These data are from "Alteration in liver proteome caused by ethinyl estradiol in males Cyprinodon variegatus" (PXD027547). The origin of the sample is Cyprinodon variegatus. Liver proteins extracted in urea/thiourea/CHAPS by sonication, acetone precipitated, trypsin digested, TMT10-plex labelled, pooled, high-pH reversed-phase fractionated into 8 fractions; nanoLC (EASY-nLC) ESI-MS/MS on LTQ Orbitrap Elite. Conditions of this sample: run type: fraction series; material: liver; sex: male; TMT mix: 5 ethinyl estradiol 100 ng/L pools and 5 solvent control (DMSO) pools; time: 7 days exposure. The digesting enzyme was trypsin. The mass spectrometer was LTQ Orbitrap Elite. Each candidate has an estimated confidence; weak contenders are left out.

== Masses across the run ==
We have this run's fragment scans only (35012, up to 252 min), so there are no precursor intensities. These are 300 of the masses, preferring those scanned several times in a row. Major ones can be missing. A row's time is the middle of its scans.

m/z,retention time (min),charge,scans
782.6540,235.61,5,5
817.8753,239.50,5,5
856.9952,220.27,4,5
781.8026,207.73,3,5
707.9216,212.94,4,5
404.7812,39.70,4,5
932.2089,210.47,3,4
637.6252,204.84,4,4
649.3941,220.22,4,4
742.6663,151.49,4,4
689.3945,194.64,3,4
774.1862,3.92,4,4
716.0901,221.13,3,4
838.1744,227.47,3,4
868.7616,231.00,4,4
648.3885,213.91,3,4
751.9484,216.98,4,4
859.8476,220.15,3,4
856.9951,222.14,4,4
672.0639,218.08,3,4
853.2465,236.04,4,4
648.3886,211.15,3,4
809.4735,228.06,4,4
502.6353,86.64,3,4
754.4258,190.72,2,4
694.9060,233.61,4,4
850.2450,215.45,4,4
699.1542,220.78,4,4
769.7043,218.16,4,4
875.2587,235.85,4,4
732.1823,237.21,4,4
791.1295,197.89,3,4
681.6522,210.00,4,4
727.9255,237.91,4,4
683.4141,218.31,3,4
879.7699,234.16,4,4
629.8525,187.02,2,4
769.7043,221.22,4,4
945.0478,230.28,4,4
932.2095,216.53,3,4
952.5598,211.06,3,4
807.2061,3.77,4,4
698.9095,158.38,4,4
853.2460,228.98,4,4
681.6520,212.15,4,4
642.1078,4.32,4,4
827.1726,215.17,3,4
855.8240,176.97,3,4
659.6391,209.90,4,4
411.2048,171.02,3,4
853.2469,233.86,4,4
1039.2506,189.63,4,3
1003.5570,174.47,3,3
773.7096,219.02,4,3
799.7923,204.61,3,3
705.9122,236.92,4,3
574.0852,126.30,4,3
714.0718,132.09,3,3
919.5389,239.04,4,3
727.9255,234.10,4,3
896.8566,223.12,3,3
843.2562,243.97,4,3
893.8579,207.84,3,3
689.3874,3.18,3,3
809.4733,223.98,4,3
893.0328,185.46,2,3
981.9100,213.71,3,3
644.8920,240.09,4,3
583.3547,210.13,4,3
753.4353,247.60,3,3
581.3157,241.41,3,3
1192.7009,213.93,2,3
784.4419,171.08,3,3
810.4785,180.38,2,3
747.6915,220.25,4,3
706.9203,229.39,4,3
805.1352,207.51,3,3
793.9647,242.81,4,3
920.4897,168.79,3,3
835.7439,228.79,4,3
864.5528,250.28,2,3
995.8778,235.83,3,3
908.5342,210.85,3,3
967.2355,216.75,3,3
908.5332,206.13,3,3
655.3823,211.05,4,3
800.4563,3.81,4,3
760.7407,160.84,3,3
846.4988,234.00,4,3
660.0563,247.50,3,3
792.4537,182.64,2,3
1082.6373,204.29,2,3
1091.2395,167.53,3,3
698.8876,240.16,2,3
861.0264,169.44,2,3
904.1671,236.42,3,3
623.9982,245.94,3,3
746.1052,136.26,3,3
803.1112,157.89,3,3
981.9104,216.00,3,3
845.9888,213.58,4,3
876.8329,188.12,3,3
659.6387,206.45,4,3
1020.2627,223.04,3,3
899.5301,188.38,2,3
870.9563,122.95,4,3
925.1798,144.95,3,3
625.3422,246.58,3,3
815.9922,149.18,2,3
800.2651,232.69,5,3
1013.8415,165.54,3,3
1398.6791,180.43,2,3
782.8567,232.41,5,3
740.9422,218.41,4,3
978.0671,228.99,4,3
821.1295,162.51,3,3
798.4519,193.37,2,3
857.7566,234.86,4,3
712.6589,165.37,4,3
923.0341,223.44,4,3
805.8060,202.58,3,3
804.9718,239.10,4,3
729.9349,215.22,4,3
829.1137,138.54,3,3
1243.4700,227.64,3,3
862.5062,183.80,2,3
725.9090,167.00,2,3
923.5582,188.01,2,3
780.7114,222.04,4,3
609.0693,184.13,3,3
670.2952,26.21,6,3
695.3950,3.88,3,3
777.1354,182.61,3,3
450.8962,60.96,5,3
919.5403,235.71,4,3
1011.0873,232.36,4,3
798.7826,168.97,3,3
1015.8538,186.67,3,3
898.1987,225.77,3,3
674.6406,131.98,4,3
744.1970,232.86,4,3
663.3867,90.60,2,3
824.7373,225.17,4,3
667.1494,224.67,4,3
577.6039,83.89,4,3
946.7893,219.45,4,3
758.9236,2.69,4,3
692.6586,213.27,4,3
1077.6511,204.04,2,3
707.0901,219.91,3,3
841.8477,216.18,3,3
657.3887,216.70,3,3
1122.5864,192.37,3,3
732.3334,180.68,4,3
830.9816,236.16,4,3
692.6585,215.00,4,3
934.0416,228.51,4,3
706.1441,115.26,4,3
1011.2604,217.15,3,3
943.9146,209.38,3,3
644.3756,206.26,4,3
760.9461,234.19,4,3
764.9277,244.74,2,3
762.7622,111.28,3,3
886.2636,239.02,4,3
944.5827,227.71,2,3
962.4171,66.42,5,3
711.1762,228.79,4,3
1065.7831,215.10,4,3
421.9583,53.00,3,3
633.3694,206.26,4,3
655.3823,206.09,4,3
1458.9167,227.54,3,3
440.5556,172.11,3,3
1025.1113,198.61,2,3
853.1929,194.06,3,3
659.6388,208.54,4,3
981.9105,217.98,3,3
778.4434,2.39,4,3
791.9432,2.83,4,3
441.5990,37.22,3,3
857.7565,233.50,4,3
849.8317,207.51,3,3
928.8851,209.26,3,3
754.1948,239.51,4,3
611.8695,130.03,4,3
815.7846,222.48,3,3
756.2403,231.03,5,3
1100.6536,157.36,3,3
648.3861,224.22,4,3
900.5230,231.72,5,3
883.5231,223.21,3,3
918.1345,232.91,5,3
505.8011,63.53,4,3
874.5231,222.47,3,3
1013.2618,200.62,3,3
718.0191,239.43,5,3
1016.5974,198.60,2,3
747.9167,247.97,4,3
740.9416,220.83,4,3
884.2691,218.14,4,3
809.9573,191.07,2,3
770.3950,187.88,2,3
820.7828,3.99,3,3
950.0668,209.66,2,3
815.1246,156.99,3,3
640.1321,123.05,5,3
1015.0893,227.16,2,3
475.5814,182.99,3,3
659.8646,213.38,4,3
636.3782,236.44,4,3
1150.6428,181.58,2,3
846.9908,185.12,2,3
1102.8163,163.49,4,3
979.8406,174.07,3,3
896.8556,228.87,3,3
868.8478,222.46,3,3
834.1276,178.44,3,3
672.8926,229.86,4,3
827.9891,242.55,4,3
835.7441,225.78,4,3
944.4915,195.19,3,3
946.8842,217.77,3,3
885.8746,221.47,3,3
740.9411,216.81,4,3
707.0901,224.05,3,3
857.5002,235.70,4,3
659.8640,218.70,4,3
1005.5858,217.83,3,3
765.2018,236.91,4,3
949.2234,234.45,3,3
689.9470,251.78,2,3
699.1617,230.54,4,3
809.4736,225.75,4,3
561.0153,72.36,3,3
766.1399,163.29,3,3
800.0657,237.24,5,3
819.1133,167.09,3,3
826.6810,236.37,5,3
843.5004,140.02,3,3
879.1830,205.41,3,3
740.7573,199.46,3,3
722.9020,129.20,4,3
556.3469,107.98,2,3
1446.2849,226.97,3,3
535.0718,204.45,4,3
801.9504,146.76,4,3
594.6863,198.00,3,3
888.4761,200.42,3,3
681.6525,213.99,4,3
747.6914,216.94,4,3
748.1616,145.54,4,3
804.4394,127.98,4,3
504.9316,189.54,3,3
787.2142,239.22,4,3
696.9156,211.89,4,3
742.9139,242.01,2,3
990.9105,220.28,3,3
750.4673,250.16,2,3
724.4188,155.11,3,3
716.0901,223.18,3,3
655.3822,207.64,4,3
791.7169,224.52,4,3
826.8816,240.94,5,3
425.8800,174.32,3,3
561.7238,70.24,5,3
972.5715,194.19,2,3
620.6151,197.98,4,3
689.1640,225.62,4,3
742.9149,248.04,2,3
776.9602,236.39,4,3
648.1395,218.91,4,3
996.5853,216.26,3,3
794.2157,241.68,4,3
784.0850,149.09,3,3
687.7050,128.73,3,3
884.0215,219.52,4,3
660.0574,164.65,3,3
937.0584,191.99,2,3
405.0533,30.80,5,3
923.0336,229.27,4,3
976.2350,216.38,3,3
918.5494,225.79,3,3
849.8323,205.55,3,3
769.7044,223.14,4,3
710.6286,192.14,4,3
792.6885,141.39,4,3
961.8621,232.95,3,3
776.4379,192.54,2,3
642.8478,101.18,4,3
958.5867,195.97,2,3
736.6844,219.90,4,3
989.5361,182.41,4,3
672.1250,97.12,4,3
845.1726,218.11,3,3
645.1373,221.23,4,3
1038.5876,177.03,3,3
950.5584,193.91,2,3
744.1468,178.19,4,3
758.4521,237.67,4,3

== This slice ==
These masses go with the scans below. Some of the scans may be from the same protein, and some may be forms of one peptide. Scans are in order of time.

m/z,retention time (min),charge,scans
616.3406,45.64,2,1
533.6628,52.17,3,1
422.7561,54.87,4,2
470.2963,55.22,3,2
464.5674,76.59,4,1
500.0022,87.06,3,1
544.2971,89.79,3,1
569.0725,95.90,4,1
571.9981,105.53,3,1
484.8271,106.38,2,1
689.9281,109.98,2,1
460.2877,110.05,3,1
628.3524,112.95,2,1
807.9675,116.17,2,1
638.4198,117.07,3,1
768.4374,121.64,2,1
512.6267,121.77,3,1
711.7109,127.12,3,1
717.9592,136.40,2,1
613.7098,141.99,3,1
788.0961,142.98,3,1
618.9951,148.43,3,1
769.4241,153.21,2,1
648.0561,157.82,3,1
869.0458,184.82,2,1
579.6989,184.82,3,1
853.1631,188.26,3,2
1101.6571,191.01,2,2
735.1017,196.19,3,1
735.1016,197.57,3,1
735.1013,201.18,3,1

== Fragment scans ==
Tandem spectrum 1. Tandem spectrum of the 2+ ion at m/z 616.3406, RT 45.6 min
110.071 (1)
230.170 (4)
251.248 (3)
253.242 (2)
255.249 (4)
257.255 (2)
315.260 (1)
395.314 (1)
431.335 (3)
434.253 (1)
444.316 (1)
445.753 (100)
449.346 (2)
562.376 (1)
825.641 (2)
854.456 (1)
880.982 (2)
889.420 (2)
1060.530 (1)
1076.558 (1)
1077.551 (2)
Proposed sequence: [+229.1629]-IHTFNQSR, probability 0.60; something unlisted, probability 0.40
From: UTP--glucose-1-phosphate uridylyltransferase (A0A3Q2D5E9), if the peptide is right
Fragment annotation: H immonium (110.071), tag ion (230.170), a1 (315.260), y7 (889.420)

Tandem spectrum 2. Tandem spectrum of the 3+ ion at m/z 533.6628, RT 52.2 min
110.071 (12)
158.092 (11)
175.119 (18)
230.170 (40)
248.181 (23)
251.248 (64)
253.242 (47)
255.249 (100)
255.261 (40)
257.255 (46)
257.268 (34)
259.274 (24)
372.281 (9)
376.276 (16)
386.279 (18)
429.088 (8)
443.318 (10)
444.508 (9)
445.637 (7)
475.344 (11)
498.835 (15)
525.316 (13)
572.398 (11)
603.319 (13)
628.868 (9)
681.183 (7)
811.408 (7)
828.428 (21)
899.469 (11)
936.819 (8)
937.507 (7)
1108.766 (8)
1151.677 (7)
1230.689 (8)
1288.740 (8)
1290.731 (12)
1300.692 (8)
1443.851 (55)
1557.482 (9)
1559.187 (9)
Proposed sequence: [+229.1629]-LK[+229.1629]APQAQTGAR, probability 0.99
From: ATP-dependent RNA helicase DDX54 (A0A3Q2DIT3)
Fragment annotation: y1-NH3 (158.092), y1 (175.119), tag ion (230.170), b3^2+ (386.279), b5^2+ (498.835), y6 (603.319), y10^2+ (628.868), y8-NH3 (811.408), y8 (828.428), y9 (899.469)

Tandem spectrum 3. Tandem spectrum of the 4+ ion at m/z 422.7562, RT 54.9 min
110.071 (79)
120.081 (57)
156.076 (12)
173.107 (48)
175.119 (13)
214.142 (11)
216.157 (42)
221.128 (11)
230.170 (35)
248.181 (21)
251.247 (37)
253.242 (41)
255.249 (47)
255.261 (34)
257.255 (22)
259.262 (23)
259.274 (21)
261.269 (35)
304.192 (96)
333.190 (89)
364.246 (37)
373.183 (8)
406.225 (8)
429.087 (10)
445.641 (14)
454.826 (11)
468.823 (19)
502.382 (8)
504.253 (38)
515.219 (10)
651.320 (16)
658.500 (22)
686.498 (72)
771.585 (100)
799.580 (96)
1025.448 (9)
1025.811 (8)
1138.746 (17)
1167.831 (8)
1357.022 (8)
Proposed sequence: [+229.1629]-VK[+229.1629]IHTFNQSR, probability 0.95
From: UTP--glucose-1-phosphate uridylyltransferase (A0A3Q2D5E9)
Fragment annotation: H immonium (110.071), F immonium (120.081), y1 (175.119), tag ion (230.170), y3-NH3 (373.183), b4^2+ (468.823), y4 (504.253), y5 (651.320), a2 (658.500), b2 (686.498), a3 (771.585), b3 (799.580)

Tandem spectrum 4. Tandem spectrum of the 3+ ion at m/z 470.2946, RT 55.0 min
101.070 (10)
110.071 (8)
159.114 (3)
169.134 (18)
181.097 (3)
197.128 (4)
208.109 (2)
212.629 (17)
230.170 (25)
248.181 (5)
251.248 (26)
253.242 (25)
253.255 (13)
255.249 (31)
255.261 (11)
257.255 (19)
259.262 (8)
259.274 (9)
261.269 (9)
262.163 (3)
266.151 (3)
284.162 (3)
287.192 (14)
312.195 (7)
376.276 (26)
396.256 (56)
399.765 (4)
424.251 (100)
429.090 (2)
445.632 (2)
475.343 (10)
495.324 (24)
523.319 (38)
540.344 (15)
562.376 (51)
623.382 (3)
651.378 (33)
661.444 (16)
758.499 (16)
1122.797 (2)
Proposed sequence: [+229.1629]-GHVQPVSVK[+229.1629], probability 0.99
From: 10 kDa heat shock protein, mitochondrial (A0A3Q2CC52)
Fragment annotation: Q immonium (101.070), H immonium (110.071), internal PV-CO (169.134), internal PV (197.128), b2^2+ (212.629), tag ion (230.170), b3^2+ (262.163), internal PVS-H2O (266.151), internal PVS (284.162), b1 (287.192), y1 (376.276), a2 (396.256), b2 (424.251), y2 (475.343), a3 (495.324), b3 (523.319), y3 (562.376), a4 (623.382), b4 (651.378), y4 (661.444), y5 (758.499)

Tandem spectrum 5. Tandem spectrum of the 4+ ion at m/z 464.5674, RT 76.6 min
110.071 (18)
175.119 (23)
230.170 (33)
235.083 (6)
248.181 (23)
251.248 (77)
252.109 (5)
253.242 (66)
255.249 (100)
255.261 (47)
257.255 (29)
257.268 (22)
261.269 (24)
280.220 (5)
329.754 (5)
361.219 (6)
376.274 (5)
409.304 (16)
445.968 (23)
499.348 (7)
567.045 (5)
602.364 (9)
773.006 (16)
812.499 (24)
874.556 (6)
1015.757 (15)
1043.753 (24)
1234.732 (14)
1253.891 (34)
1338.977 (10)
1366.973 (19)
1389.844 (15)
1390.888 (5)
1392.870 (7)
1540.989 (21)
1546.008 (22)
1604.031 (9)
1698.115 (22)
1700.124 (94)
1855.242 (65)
Proposed sequence: [+229.1629]-K[+229.1629]VK[+229.1629]PLLQVSR, probability 0.99
From: Myosin-9 (A0A3Q2DV74)
Fragment annotation: y1 (175.119), tag ion (230.170), y3 (361.219), y5 (602.364), y7 (812.499), a3 (1015.757), b3 (1043.753), b5 (1253.891), a6 (1338.977), b6 (1366.973), parent (1855.242)

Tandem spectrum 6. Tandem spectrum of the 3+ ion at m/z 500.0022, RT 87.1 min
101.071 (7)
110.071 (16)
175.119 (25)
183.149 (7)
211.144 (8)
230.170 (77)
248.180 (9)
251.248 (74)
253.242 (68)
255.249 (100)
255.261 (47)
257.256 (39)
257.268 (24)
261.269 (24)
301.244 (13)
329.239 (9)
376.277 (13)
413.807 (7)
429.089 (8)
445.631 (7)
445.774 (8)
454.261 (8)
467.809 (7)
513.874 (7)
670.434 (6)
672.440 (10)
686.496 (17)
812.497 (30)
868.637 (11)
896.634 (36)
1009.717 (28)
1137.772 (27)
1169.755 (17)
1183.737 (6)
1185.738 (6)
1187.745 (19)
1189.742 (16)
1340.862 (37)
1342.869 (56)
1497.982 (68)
Relative to scan 5, this peptide measures about 357.26 Da lighter. Shared peaks include that scan's y1 and y7. Moved by the same mass: scan 5's b3 to 686.496 (b2 here), b5 to 896.634 (b4 here), b6 to 1009.717 (b5 here).
Proposed sequence: [+229.1629]-VK[+229.1629]PLLQVSR, probability 0.99
From: Myosin-9 (A0A3Q2DV74)
Fragment annotation: Q immonium (101.071), y1 (175.119), tag ion (230.170), a1 (301.244), b1 (329.239), b2 (686.496), y7 (812.497), a4 (868.637), b4 (896.634), b5 (1009.717), b6 (1137.772), y8 (1169.755), parent (1497.982)

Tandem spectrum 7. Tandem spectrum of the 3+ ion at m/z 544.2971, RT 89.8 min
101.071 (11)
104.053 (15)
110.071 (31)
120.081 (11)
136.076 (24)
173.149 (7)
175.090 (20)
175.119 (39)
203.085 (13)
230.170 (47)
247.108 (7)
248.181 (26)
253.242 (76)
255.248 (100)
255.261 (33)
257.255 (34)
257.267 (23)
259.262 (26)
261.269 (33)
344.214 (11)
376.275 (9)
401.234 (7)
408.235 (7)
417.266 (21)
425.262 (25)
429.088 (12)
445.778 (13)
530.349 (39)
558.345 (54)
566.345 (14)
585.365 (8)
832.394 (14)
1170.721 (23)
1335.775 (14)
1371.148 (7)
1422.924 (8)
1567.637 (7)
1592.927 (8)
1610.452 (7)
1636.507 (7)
Proposed sequence: [+229.1629]-GGTLIQYEDHLR, probability 0.90
From: UTP--glucose-1-phosphate uridylyltransferase (A0A3Q2D5E9)
Fragment annotation: Q immonium (101.071), H immonium (110.071), Y immonium (136.076), y1 (175.119), tag ion (230.170), b2 (344.214), y3-NH3 (408.235), a3 (417.266), y3 (425.262), a4 (530.349), b4 (558.345), y6 (832.394)

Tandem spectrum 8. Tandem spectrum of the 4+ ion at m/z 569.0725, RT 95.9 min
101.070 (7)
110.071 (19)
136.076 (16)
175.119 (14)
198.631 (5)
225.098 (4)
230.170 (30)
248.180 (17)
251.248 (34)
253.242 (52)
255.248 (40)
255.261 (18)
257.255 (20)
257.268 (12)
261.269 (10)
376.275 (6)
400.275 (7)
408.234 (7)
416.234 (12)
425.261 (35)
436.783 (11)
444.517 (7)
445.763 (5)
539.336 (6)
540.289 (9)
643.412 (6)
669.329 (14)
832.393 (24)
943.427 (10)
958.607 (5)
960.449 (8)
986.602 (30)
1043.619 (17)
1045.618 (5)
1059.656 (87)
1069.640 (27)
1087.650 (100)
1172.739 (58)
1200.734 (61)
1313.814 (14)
Against scan 7, this peptide measures about 642.39 Da heavier. The peaks in common include scan 7's y1, y3 and y6. Moved by the same mass: scan 7's b2 to 986.602 (b6 here), b4 to 1200.734 (b8 here).
Proposed sequence: [+229.1629]-ADVK[+229.1629]GGTLIQYEDHLR, probability 0.99
From: UTP--glucose-1-phosphate uridylyltransferase (A0A3Q2D5E9)
Fragment annotation: Q immonium (101.070), H immonium (110.071), Y immonium (136.076), y1 (175.119), tag ion (230.170), y3-NH3 (408.234), b2 (416.234), y3 (425.261), b4^2+ (436.783), y4 (540.289), y5 (669.329), y6 (832.393), y7-NH3 (943.427), a6 (958.607), y7 (960.449), b6 (986.602), a7 (1059.656), b7-H2O (1069.640), b7 (1087.650), a8 (1172.739), b8 (1200.734), b9 (1313.814)

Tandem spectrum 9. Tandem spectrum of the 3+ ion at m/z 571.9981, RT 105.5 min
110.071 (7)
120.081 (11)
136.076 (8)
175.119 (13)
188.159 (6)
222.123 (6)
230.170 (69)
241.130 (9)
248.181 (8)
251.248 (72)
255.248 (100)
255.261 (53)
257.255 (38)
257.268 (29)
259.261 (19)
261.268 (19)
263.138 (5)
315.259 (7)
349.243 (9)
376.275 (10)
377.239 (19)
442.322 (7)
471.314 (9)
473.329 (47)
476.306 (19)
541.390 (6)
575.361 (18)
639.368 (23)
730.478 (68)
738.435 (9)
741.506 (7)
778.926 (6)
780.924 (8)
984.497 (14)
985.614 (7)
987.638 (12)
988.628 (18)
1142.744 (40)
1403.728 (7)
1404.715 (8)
Proposed sequence: [+229.1629]-FVYVMDTRPK[+229.1629], probability 0.99
From: Myotubularin related protein 6 (A0A3Q2DPX0)
Fragment annotation: F immonium (120.081), Y immonium (136.076), tag ion (230.170), a1 (349.243), y1 (376.275), b1 (377.239), y2 (473.329), b2 (476.306), b3 (639.368), y4 (730.478), b4 (738.435), b6 (984.497)

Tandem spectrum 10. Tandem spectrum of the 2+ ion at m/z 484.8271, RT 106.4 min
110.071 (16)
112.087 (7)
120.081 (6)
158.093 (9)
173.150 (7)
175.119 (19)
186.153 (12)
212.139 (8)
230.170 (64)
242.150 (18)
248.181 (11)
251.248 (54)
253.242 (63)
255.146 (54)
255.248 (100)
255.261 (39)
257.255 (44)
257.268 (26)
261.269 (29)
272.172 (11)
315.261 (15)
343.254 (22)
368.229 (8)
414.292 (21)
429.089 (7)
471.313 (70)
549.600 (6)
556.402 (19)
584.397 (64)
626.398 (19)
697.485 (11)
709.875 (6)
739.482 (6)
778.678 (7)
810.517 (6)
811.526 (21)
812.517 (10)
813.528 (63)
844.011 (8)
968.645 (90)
Proposed sequence: [+229.1629]-IAGILPR, probability 0.95
From: CLPTM1 regulator of GABA type A receptor forward trafficking (A0A3Q2CFI3)
Fragment annotation: R-NH3 immonium (112.087), y1-NH3 (158.093), y1 (175.119), tag ion (230.170), internal AGI (242.150), y2-NH3 (255.146), y2 (272.172), a1 (315.261), b1 (343.254), y3-NH3 (368.229), b2 (414.292), b3 (471.313), a4 (556.402), b4 (584.397), y6 (626.398), b5 (697.485), parent (968.645)

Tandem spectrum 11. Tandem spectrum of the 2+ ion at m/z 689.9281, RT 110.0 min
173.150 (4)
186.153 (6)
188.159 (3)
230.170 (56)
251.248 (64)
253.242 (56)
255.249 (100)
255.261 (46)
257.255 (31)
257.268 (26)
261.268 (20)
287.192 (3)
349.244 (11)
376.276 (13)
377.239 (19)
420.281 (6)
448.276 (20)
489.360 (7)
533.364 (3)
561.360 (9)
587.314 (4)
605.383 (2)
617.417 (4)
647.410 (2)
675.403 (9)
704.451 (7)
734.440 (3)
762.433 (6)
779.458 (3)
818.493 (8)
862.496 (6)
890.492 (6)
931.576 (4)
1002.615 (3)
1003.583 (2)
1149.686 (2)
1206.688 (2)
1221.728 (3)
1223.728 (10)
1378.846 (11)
Proposed sequence: [+229.1629]-FALNSQLK[+229.1629], probability 0.99
From: Acetyl-CoA acyltransferase 1 (A0A3Q2CLQ9)
Fragment annotation: tag ion (230.170), a1 (349.244), y1 (376.276), b1 (377.239), a2 (420.281), b2 (448.276), y2 (489.360), a3 (533.364), b3 (561.360), y3 (617.417), a4 (647.410), b4 (675.403), y4 (704.451), a5 (734.440), b5 (762.433), y5 (818.493), a6 (862.496), b6 (890.492), y6 (931.576), y7 (1002.615), b7 (1003.583), parent (1378.846)

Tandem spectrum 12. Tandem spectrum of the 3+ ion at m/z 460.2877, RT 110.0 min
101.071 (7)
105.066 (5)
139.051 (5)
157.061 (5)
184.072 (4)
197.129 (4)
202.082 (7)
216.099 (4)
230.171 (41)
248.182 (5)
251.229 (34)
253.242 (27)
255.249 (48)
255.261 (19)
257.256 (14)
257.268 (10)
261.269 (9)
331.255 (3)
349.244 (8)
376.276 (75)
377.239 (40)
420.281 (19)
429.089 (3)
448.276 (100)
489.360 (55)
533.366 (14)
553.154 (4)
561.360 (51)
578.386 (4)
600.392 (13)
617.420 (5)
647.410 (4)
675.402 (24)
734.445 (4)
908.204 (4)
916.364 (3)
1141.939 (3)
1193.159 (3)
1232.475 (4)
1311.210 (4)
The same neutral mass as scan 11, in a different charge state and at about the same time. Shared peaks include scan 11's b1, b2, b3, b4, y1, y2 and y3.
Proposed sequence: [+229.1629]-FALNSQLK[+229.1629], probability 0.99
From: Acetyl-CoA acyltransferase 1 (A0A3Q2CLQ9)
Fragment annotation: Q immonium (101.071), internal NS-H2O (184.072), internal NS (202.082), internal SQ (216.099), tag ion (230.171), a1 (349.244), y1 (376.276), b1 (377.239), a2 (420.281), b2 (448.276), y2 (489.360), a3 (533.366), b3 (561.360), y3-NH3 (600.392), y3 (617.420), a4 (647.410), b4 (675.402)

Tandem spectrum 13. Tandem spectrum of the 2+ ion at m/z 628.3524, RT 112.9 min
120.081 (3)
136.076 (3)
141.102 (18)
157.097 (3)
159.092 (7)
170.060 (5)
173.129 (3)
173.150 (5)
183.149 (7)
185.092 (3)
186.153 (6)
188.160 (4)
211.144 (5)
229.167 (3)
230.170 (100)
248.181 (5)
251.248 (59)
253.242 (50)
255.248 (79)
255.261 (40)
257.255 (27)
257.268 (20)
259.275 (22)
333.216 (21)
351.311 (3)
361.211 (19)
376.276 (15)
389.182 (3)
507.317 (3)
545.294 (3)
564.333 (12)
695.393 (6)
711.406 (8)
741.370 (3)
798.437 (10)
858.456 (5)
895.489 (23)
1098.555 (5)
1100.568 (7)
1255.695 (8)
Proposed sequence: [+229.1629]-MPSFGMK[+229.1629], probability 0.99
From: AHNAK nucleoprotein (A0A3Q2DG14)
Fragment annotation: F immonium (120.081), tag ion (230.170), a1 (333.216), b1 (361.211), y1 (376.276), y2 (507.317), b3 (545.294), y3 (564.333), y4 (711.406), y5 (798.437), y6 (895.489), parent (1255.695)

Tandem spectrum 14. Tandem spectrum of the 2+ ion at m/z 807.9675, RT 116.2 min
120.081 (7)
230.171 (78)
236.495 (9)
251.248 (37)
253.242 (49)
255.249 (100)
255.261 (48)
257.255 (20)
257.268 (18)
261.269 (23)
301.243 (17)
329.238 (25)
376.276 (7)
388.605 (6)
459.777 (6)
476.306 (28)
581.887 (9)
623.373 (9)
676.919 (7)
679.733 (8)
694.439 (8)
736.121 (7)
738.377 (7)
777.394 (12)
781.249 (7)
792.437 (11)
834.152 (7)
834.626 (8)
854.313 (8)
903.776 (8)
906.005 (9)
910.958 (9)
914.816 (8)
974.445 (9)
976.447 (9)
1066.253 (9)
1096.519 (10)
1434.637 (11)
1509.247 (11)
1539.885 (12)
Proposed sequence: [+229.1629]-VFFVTNNSTK[+229.1629], probability 0.98
From: Glycerol-3-phosphate phosphatase (A0A3Q2DFU8)
Fragment annotation: F immonium (120.081), tag ion (230.171), a1 (301.243), b1 (329.238), y1 (376.276), b2 (476.306), b3 (623.373), y5 (792.437)

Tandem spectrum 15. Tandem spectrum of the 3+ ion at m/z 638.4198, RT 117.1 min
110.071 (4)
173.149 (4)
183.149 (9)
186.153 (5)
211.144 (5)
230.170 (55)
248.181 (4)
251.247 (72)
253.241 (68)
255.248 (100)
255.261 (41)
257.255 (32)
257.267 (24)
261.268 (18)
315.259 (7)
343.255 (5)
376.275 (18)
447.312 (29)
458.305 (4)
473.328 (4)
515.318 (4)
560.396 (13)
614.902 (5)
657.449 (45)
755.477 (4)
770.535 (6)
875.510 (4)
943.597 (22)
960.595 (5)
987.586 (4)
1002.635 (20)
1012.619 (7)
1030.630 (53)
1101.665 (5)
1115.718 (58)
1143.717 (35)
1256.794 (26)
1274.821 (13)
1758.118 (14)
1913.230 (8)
Proposed sequence: [+229.1629]-INK[+229.1629]ESLLPIAK[+229.1629], probability 0.99
From: UTP--glucose-1-phosphate uridylyltransferase (A0A3Q2D5E9)
Fragment annotation: tag ion (230.170), a1 (315.259), b1 (343.255), y1 (376.275), y2 (447.312), y3 (560.396), y4 (657.449), y5 (770.535), b4 (943.597), a5 (1002.635), b5-H2O (1012.619), b5 (1030.630), a6 (1115.718), b6 (1143.717), b7 (1256.794), parent (1913.230)

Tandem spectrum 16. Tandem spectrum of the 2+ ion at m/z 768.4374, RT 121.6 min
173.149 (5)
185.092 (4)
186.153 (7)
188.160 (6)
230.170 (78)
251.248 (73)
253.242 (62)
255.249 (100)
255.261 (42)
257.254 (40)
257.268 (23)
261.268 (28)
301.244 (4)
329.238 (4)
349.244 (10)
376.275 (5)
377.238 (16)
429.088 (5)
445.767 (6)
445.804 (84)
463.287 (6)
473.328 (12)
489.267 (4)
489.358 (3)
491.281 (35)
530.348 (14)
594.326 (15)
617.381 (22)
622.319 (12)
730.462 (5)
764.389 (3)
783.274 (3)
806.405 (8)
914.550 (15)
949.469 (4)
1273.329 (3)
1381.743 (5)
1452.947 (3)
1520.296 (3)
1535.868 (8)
Proposed sequence: [+229.1629]-FNMPSISGPK[+229.1629], probability 0.99
From: AHNAK nucleoprotein (A0A3Q2DG14)
Fragment annotation: tag ion (230.170), a1 (349.244), y1 (376.275), b1 (377.238), a2 (463.287), y2 (473.328), b2 (491.281), y3 (530.348), a3 (594.326), y4 (617.381), b3 (622.319), y5 (730.462), b5 (806.405), y7 (914.550), parent (1535.868)

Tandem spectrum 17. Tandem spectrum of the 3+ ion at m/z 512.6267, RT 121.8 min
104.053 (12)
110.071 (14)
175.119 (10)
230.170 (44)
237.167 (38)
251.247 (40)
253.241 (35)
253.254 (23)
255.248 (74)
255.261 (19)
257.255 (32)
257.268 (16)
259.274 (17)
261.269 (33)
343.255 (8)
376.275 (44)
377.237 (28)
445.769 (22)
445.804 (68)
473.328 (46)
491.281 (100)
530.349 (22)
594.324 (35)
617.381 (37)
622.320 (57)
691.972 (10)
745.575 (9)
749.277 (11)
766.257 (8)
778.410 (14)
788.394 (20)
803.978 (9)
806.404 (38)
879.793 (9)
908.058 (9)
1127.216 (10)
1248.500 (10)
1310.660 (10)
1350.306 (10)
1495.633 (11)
The same neutral mass as scan 16, in a different charge state and at about the same time. The peaks in common include scan 16's b1, b2, b3, b5, y1, y2, y3 and y4.
Proposed sequence: [+229.1629]-FNMPSISGPK[+229.1629], probability 0.99
From: AHNAK nucleoprotein (A0A3Q2DG14)
Fragment annotation: M immonium (104.053), tag ion (230.170), y2^2+ (237.167), y1 (376.275), b1 (377.237), y2 (473.328), b2 (491.281), y3 (530.349), a3 (594.324), y4 (617.381), b3 (622.320), a5 (778.410), b5-H2O (788.394), b5 (806.404)

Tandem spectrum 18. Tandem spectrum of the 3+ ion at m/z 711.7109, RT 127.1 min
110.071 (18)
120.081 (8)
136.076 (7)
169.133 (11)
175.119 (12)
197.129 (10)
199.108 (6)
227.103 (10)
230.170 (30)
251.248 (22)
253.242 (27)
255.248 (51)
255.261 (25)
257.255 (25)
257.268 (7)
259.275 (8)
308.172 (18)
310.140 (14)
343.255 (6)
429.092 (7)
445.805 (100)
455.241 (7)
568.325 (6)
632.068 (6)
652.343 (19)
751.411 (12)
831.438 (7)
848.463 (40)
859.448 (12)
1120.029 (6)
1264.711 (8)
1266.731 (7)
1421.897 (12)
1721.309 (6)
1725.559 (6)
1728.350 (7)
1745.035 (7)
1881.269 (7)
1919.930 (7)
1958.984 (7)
Proposed sequence: VAHFLSGFPETVPVYTVNR, probability 0.90
From: Acetyl-CoA acyltransferase 1 (A0A3Q2CLQ9)
Fragment annotation: H immonium (110.071), F immonium (120.081), Y immonium (136.076), y1 (175.119), b3 (308.172), b4 (455.241), b5 (568.325), y5 (652.343), y6 (751.411), y7-NH3 (831.438), y7 (848.463), b8 (859.448)

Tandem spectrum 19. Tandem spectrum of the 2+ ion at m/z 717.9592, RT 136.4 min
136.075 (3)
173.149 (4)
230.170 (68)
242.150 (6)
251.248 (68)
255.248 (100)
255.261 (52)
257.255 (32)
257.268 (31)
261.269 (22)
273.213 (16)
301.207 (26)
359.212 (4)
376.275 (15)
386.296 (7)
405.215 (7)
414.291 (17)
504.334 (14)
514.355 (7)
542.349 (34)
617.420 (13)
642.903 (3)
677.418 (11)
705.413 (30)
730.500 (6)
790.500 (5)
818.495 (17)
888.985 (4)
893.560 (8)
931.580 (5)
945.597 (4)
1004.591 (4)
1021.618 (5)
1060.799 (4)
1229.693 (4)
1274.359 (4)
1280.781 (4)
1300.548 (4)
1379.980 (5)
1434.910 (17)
Proposed sequence: [+229.1629]-ALQYLLQK[+229.1629], probability 0.99
From: Glycerol-3-phosphate phosphatase (A0A3Q2DFU8)
Fragment annotation: Y immonium (136.075), tag ion (230.170), a1 (273.213), b1 (301.207), y1 (376.275), a2 (386.296), internal LQY (405.215), b2 (414.291), y2 (504.334), a3 (514.355), b3 (542.349), y3 (617.420), a4 (677.418), b4 (705.413), y4 (730.500), a5 (790.500), b5 (818.495), y5 (893.560), b6 (931.580), y6-NH3 (1004.591), y6 (1021.618), parent (1434.910)

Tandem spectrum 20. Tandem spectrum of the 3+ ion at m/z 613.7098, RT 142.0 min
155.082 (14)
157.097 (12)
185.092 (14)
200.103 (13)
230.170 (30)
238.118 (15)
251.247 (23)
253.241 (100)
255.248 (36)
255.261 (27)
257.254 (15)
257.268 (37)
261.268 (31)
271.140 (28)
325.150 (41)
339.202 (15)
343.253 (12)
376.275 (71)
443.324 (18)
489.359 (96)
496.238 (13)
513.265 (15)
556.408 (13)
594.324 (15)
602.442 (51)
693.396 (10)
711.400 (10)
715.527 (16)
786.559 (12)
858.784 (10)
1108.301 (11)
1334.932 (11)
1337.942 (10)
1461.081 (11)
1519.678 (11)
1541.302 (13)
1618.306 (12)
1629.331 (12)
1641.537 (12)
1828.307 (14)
Proposed sequence: QAAIEVVPSASALIIK[+229.1629], probability 0.99
From: Large ribosomal subunit protein uL11 (A0A3Q2EJW1)
Fragment annotation: b2 (200.103), tag ion (230.170), b3 (271.140), y1 (376.275), y2 (489.359), b5-NH3 (496.238), b5 (513.265), b6-H2O (594.324), y3 (602.442), b7-H2O (693.396), b7 (711.400), y4 (715.527), y5 (786.559)

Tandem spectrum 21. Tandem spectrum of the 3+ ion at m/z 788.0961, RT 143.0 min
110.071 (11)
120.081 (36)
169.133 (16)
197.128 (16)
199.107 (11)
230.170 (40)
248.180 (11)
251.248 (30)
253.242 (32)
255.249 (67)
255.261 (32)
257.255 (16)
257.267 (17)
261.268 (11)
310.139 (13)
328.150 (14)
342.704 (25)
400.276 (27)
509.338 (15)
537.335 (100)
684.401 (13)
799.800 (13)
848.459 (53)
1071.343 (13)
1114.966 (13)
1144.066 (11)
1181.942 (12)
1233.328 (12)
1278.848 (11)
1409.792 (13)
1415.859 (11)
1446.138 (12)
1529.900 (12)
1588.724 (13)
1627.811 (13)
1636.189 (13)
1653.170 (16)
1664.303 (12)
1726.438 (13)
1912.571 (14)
Compared with scan 18, this peptide measures about 229.16 Da heavier. Recurring here: that scan's y7. Moved by the same mass: that scan's b3 to 537.335, b4 to 684.401.
Proposed sequence: [+229.1629]-VAHFLSGFPETVPVYTVNR, probability 0.60; something unlisted, probability 0.40
From: Acetyl-CoA acyltransferase 1 (A0A3Q2CLQ9), if the peptide is right
Fragment annotation: H immonium (110.071), F immonium (120.081), tag ion (230.170), internal PET-H2O (310.139), internal PET (328.150), b4^2+ (342.704), b2 (400.276), a3 (509.338), b3 (537.335), b4 (684.401), y7 (848.459)

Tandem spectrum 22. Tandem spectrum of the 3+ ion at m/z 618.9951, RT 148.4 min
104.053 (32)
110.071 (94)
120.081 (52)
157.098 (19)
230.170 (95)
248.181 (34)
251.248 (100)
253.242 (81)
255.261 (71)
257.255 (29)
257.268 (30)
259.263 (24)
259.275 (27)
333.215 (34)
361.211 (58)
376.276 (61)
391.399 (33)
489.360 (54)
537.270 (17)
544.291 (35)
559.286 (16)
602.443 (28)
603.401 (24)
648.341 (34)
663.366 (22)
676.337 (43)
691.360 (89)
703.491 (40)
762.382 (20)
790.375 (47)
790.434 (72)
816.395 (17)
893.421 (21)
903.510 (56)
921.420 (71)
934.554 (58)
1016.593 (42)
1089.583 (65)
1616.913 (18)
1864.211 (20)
Proposed sequence: [+229.1629]-MPSMNMPSFNLK[+229.1629], probability 0.99
From: AHNAK nucleoprotein (A0A3Q2DG14)
Fragment annotation: M immonium (104.053), F immonium (120.081), tag ion (230.170), a1 (333.215), b1 (361.211), y1 (376.276), y2 (489.360), internal PSFNL (559.286), y3 (603.401), a4 (648.341), b4 (676.337), a5 (762.382), b5 (790.375), a6 (893.421), b6 (921.420), y6 (934.554)
Likely interfering peptide: [+229.1629]-EQGFVLLHTLLK[+229.1629]/3 at m/z 619.39, with b3 (544.291), y3 (602.443), b4 (691.360), y4 (703.491), b5 (790.434), b6 (903.510), b7 (1016.593)

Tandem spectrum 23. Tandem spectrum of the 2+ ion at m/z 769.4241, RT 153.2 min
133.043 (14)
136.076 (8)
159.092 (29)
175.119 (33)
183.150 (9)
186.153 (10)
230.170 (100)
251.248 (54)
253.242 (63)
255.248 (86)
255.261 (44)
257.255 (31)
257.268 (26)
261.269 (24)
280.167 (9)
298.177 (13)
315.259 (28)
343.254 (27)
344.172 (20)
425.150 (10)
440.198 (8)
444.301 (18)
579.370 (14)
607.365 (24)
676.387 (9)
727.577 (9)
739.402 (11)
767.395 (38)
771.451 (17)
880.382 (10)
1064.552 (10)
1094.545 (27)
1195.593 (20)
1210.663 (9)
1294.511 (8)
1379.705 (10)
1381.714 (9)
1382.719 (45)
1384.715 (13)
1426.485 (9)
Proposed sequence: [+229.1629]-LTYC[+57.0215]PLSLWR, probability 0.99
From: CLPTM1 regulator of GABA type A receptor forward trafficking (A0A3Q2CFI3)
Fragment annotation: C(cam) immonium (133.043), Y immonium (136.076), W immonium (159.092), y1 (175.119), tag ion (230.170), internal PLS-H2O (280.167), internal PLS (298.177), a1 (315.259), b1 (343.254), y2-NH3 (344.172), internal TYC[+57.0215] (425.150), b2 (444.301), a3 (579.370), b3 (607.365), a4 (739.402), b4 (767.395), y6 (771.451), y8 (1094.545), y9 (1195.593)

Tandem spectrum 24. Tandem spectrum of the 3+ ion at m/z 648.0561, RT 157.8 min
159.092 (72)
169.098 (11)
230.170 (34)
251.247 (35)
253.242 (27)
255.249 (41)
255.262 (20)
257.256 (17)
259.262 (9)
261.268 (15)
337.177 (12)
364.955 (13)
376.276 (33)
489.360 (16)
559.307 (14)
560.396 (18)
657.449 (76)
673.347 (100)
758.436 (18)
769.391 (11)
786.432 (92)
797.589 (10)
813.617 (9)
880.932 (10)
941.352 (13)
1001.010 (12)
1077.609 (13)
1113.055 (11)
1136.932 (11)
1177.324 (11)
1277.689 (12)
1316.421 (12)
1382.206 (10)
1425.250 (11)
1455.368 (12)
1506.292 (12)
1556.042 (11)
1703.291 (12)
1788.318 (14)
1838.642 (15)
Proposed sequence: [+229.1629]-NTNNLWISLPAIK[+229.1629], probability 0.99
From: UTP--glucose-1-phosphate uridylyltransferase (A0A3Q2D5E9)
Fragment annotation: W immonium (159.092), internal PA (169.098), tag ion (230.170), y1 (376.276), y2 (489.360), b3 (559.307), y3 (560.396), y4 (657.449), b4 (673.347), a5 (758.436), b5 (786.432)

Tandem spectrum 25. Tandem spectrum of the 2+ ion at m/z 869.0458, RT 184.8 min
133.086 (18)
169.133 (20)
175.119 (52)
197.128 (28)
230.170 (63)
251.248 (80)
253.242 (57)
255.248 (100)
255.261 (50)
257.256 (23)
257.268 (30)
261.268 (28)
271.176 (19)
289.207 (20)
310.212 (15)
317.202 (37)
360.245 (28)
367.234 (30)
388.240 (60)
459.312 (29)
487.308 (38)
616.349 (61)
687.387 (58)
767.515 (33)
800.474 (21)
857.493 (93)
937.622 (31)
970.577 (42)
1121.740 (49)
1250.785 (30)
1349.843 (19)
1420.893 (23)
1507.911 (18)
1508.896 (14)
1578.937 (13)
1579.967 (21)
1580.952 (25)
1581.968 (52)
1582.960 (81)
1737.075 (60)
Proposed sequence: [+229.1629]-SAVEALGLPVLGILR, probability 0.99
From: Acetyl-CoA acyltransferase 1 (A0A3Q2CLQ9)
Fragment annotation: internal PV-CO (169.133), y1 (175.119), internal PV (197.128), tag ion (230.170), y2-NH3 (271.176), a1 (289.207), internal LPV (310.212), b1 (317.202), a2 (360.245), internal GLPV (367.234), b2 (388.240), a3 (459.312), b3 (487.308), b4 (616.349), b5 (687.387), y7 (767.515), b6 (800.474), b7 (857.493), y9 (937.622), b8 (970.577), y11 (1121.740), y12 (1250.785), y13 (1349.843), y14 (1420.893), parent (1737.075)

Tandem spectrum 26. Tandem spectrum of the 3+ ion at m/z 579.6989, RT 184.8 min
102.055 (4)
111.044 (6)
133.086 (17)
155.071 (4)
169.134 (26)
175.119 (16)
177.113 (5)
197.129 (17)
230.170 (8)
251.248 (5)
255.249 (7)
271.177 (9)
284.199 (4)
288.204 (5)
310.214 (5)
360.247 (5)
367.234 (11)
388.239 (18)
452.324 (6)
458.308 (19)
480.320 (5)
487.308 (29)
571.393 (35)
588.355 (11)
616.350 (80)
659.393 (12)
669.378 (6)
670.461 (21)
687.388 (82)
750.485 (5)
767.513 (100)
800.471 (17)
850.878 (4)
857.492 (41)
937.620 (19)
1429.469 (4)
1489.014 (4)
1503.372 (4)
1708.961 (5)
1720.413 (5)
The same neutral mass as scan 25, at another charge and at about the same time. Shared peaks include that scan's b3, b4, b5, b6, b7, y1, y7 and y9.
Proposed sequence: [+229.1629]-SAVEALGLPVLGILR, probability 0.99
From: Acetyl-CoA acyltransferase 1 (A0A3Q2CLQ9)
Fragment annotation: E immonium (102.055), internal PV-CO (169.134), y1 (175.119), internal PV (197.129), tag ion (230.170), y2-NH3 (271.177), internal LGL (284.199), y2 (288.204), internal LPV (310.214), a2 (360.247), internal GLPV (367.234), b2 (388.239), y4 (458.308), internal PVLGI (480.320), b3 (487.308), y5 (571.393), a4 (588.355), b4 (616.350), a5 (659.393), b5-H2O (669.378), y6 (670.461), b5 (687.388), y7-NH3 (750.485), y7 (767.513), b6 (800.471), b7 (857.492), y9 (937.620)

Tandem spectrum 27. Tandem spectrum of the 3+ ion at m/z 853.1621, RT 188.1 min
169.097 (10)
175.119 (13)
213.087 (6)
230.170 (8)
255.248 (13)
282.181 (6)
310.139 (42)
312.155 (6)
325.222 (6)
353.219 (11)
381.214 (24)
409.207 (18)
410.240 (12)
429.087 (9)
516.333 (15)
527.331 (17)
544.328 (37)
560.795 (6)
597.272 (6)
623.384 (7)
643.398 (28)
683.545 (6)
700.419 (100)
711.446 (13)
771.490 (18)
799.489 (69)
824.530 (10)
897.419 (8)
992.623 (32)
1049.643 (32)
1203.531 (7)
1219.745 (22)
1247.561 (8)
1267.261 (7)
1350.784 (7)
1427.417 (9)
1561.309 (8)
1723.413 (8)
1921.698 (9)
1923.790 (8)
Proposed sequence: [+229.1629]-GSAVVGVPPDVMGIGPALAIPAALR, probability 0.99
From: Acetyl-CoA acyltransferase 1 (A0A3Q2CLQ9)
Fragment annotation: internal PA (169.097), y1 (175.119), internal PD (213.087), tag ion (230.170), internal PAL (282.181), internal PPD (310.139), internal PDV (312.155), internal VGVP (353.219), internal VPPD (409.207), a4 (516.333), y5 (527.331), b4 (544.328), internal PPDVMG (597.272), y6-NH3 (623.384), b5 (643.398), b6 (700.419), y7 (711.446), a7 (771.490), b7 (799.489), y8 (824.530), y10 (992.623), y11 (1049.643), y13 (1219.745), y14 (1350.784)

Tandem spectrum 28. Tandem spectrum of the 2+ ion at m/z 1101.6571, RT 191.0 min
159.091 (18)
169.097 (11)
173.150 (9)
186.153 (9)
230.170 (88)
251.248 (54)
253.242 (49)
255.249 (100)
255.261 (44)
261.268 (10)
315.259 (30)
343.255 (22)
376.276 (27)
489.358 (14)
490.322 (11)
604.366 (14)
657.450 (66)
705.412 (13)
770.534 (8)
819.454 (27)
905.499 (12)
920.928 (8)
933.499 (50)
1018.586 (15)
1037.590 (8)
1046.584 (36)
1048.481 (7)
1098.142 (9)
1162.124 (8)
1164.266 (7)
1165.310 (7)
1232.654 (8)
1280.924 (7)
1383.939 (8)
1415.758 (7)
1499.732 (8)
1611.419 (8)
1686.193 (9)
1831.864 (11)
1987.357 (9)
Compared with scan 24, this peptide measures about 260.15 Da heavier. The peaks in common include that scan's y1, y2 and y4. Moved by the same mass: scan 24's b3 to 819.454 (b5 here), b4 to 933.499 (b6 here), b5 to 1046.584 (b7 here).
Proposed sequence: [+229.1629]-IFNTNNLWISLPAIK[+229.1629], probability 0.99
From: UTP--glucose-1-phosphate uridylyltransferase (A0A3Q2D5E9)
Fragment annotation: W immonium (159.091), internal PA (169.097), tag ion (230.170), a1 (315.259), b1 (343.255), y1 (376.276), y2 (489.358), b2 (490.322), b3 (604.366), y4 (657.450), b4 (705.412), y5 (770.534), b5 (819.454), a6 (905.499), b6 (933.499), a7 (1018.586), b7 (1046.584), b8 (1232.654), b10-NH3 (1415.758)

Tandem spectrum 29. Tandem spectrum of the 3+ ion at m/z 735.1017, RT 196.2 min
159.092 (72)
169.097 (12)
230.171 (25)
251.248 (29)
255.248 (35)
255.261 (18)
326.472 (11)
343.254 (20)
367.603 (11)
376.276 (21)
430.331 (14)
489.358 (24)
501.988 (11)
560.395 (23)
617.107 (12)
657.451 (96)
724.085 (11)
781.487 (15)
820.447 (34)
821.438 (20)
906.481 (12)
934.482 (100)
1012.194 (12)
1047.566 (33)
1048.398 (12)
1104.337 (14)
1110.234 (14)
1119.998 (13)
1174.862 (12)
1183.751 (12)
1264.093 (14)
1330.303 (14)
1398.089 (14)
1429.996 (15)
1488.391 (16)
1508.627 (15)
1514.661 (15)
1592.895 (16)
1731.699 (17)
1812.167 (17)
Relative to scan 28, the neutral mass is about 0.98 Da heavier. The peaks in common include that scan's b1, y1, y2 and y4. Shifted by that mass: scan 28's b6 to 934.482, b7 to 1047.566.
Proposed sequence: [+229.1629]-IFNTN[+0.9840]NLWISLPAIK[+229.1629], probability 0.55; [+229.1629]-IFN[+0.9840]TNNLWISLPAIK[+229.1629], probability 0.30; [+229.1629]-IFNTNN[+0.9840]LWISLPAIK[+229.1629], probability 0.05
The doubt is over which residue is modified.
From: UTP--glucose-1-phosphate uridylyltransferase (A0A3Q2D5E9)
Fragment annotation (top candidate): W immonium (159.092), internal PA (169.097), tag ion (230.171), b1 (343.254), y1 (376.276), y2 (489.358), y3 (560.395), y4 (657.451), a6 (906.481), b6 (934.482), b7 (1047.566)

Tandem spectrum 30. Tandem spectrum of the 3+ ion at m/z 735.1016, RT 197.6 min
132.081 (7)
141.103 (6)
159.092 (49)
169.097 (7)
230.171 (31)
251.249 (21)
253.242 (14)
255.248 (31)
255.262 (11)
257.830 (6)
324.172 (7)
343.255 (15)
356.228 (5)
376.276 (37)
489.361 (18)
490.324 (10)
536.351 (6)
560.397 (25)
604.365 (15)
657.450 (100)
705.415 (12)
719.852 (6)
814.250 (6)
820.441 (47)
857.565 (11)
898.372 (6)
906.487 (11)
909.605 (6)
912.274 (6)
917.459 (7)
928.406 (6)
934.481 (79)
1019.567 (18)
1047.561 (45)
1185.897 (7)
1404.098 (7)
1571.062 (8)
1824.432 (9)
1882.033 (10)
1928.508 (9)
Compared with scan 28, this peptide measures about 0.98 Da heavier. The peaks in common include scan 28's b1, b2, b3, b4, y1, y2 and y4. Moved by the same mass: scan 28's b5 to 820.441, b6 to 934.481, b7 to 1047.561.
Proposed sequence: [+229.1629]-IFNTN[+0.9840]NLWISLPAIK[+229.1629], probability 0.98
From: UTP--glucose-1-phosphate uridylyltransferase (A0A3Q2D5E9)
Fragment annotation: internal PA-CO (141.103), W immonium (159.092), internal PA (169.097), tag ion (230.171), b1 (343.255), y1 (376.276), y2 (489.361), b2 (490.324), y3 (560.397), b3 (604.365), y4 (657.450), b4 (705.415), b5 (820.441), y6 (857.565), a6 (906.487), b6-NH3 (917.459), b6 (934.481), a7 (1019.567), b7 (1047.561)

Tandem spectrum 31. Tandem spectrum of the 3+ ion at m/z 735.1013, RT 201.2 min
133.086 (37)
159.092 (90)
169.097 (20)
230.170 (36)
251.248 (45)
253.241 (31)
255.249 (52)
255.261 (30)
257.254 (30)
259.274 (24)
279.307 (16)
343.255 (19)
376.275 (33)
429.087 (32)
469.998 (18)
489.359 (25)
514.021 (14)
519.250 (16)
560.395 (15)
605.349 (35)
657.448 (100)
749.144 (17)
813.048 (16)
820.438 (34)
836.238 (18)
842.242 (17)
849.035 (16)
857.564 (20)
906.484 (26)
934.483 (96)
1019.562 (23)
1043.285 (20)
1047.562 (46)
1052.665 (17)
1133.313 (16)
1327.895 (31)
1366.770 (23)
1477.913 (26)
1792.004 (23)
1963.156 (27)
Same precursor as scan 30, but 4 min later. A modification may sit on another residue here, which would move the fragments between the two sites. Recurring here: that scan's b5, b6, b7, y1, y2, y3, y4 and y6.
Proposed sequence: [+229.1629]-IFN[+0.9840]TNNLWISLPAIK[+229.1629], probability 0.95
From: UTP--glucose-1-phosphate uridylyltransferase (A0A3Q2D5E9)
Fragment annotation: W immonium (159.092), internal PA (169.097), tag ion (230.170), b1 (343.255), y1 (376.275), y2 (489.359), y3 (560.395), b3 (605.349), y4 (657.448), b5 (820.438), y6 (857.564), a6 (906.484), b6 (934.483), b7 (1047.562)

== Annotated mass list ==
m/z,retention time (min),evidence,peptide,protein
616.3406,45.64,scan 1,[+229.1629]-IHTFNQSR (uncertain),"UTP--glucose-1-phosphate uridylyltransferase (A0A3Q2D5E9), if the peptide is right"
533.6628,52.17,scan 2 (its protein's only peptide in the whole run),[+229.1629]-LK[+229.1629]APQAQTGAR,ATP-dependent RNA helicase DDX54 (A0A3Q2DIT3) (rests on one peptide)
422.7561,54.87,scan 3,[+229.1629]-VK[+229.1629]IHTFNQSR,UTP--glucose-1-phosphate uridylyltransferase (A0A3Q2D5E9)
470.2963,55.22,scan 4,[+229.1629]-GHVQPVSVK[+229.1629],"10 kDa heat shock protein, mitochondrial (A0A3Q2CC52)"
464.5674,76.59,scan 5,[+229.1629]-K[+229.1629]VK[+229.1629]PLLQVSR,Myosin-9 (A0A3Q2DV74)
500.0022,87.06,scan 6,[+229.1629]-VK[+229.1629]PLLQVSR,Myosin-9 (A0A3Q2DV74)
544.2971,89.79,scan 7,[+229.1629]-GGTLIQYEDHLR,UTP--glucose-1-phosphate uridylyltransferase (A0A3Q2D5E9)
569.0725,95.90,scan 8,[+229.1629]-ADVK[+229.1629]GGTLIQYEDHLR,UTP--glucose-1-phosphate uridylyltransferase (A0A3Q2D5E9)
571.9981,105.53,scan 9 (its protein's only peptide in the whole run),[+229.1629]-FVYVMDTRPK[+229.1629],Myotubularin related protein 6 (A0A3Q2DPX0) (rests on one peptide)
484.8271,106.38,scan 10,[+229.1629]-IAGILPR,CLPTM1 regulator of GABA type A receptor forward trafficking (A0A3Q2CFI3)
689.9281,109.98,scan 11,[+229.1629]-FALNSQLK[+229.1629],Acetyl-CoA acyltransferase 1 (A0A3Q2CLQ9)
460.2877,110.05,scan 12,[+229.1629]-FALNSQLK[+229.1629],Acetyl-CoA acyltransferase 1 (A0A3Q2CLQ9)
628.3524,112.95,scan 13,[+229.1629]-MPSFGMK[+229.1629],AHNAK nucleoprotein (A0A3Q2DG14)
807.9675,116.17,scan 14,[+229.1629]-VFFVTNNSTK[+229.1629],Glycerol-3-phosphate phosphatase (A0A3Q2DFU8)
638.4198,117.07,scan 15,[+229.1629]-INK[+229.1629]ESLLPIAK[+229.1629],UTP--glucose-1-phosphate uridylyltransferase (A0A3Q2D5E9)
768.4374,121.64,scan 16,[+229.1629]-FNMPSISGPK[+229.1629],AHNAK nucleoprotein (A0A3Q2DG14)
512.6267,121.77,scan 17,[+229.1629]-FNMPSISGPK[+229.1629],AHNAK nucleoprotein (A0A3Q2DG14)
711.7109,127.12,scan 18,VAHFLSGFPETVPVYTVNR,Acetyl-CoA acyltransferase 1 (A0A3Q2CLQ9)
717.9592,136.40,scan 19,[+229.1629]-ALQYLLQK[+229.1629],Glycerol-3-phosphate phosphatase (A0A3Q2DFU8)
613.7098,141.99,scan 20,QAAIEVVPSASALIIK[+229.1629],Large ribosomal subunit protein uL11 (A0A3Q2EJW1)
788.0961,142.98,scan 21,[+229.1629]-VAHFLSGFPETVPVYTVNR (uncertain),"Acetyl-CoA acyltransferase 1 (A0A3Q2CLQ9), if the peptide is right"
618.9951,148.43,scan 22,[+229.1629]-MPSMNMPSFNLK[+229.1629],AHNAK nucleoprotein (A0A3Q2DG14)
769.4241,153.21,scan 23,[+229.1629]-LTYC[+57.0215]PLSLWR,CLPTM1 regulator of GABA type A receptor forward trafficking (A0A3Q2CFI3)
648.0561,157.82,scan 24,[+229.1629]-NTNNLWISLPAIK[+229.1629],UTP--glucose-1-phosphate uridylyltransferase (A0A3Q2D5E9)
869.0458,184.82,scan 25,[+229.1629]-SAVEALGLPVLGILR,Acetyl-CoA acyltransferase 1 (A0A3Q2CLQ9)
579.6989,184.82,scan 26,[+229.1629]-SAVEALGLPVLGILR,Acetyl-CoA acyltransferase 1 (A0A3Q2CLQ9)
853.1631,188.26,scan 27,[+229.1629]-GSAVVGVPPDVMGIGPALAIPAALR,Acetyl-CoA acyltransferase 1 (A0A3Q2CLQ9)
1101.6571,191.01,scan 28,[+229.1629]-IFNTNNLWISLPAIK[+229.1629],UTP--glucose-1-phosphate uridylyltransferase (A0A3Q2D5E9)
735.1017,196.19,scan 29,[+229.1629]-IFNTN[+0.9840]NLWISLPAIK[+229.1629] (site uncertain),UTP--glucose-1-phosphate uridylyltransferase (A0A3Q2D5E9)
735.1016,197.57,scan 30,[+229.1629]-IFNTN[+0.9840]NLWISLPAIK[+229.1629],UTP--glucose-1-phosphate uridylyltransferase (A0A3Q2D5E9)
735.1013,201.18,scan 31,[+229.1629]-IFN[+0.9840]TNNLWISLPAIK[+229.1629],UTP--glucose-1-phosphate uridylyltransferase (A0A3Q2D5E9)

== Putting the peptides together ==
- Scans 3, 7, 8, 15, 24, 28, 29, 30 and 31: 6 peptides of UTP--glucose-1-phosphate uridylyltransferase (A0A3Q2D5E9). These scans cover residues 179-188, 192-202, 284-299 and 322-336 of its 504 residues. Scan 1 may belong here too.
- Scans 5 and 6: 2 peptides of Myosin-9 (A0A3Q2DV74). These scans cover residues 832-841 of its 1697 residues.
- Scans 10 and 23: 2 peptides of CLPTM1 regulator of GABA type A receptor forward trafficking (A0A3Q2CFI3). These scans cover residues 303-312 and 351-357 of its 528 residues.
- Scans 11, 12, 18, 25, 26 and 27: 4 peptides of Acetyl-CoA acyltransferase 1 (A0A3Q2CLQ9). These scans cover residues 104-122, 203-210 and 292-331 of its 425 residues. Scan 21 may belong here too.
- Scans 13, 16, 17 and 22: 3 peptides of AHNAK nucleoprotein (A0A3Q2DG14). These scans cover residues 304-310, 326-335 and 649-660 of its 1752 residues.
- Scans 14 and 19: 2 peptides of Glycerol-3-phosphate phosphatase (A0A3Q2DFU8). These scans cover residues 56-65 and 169-176 of its 306 residues.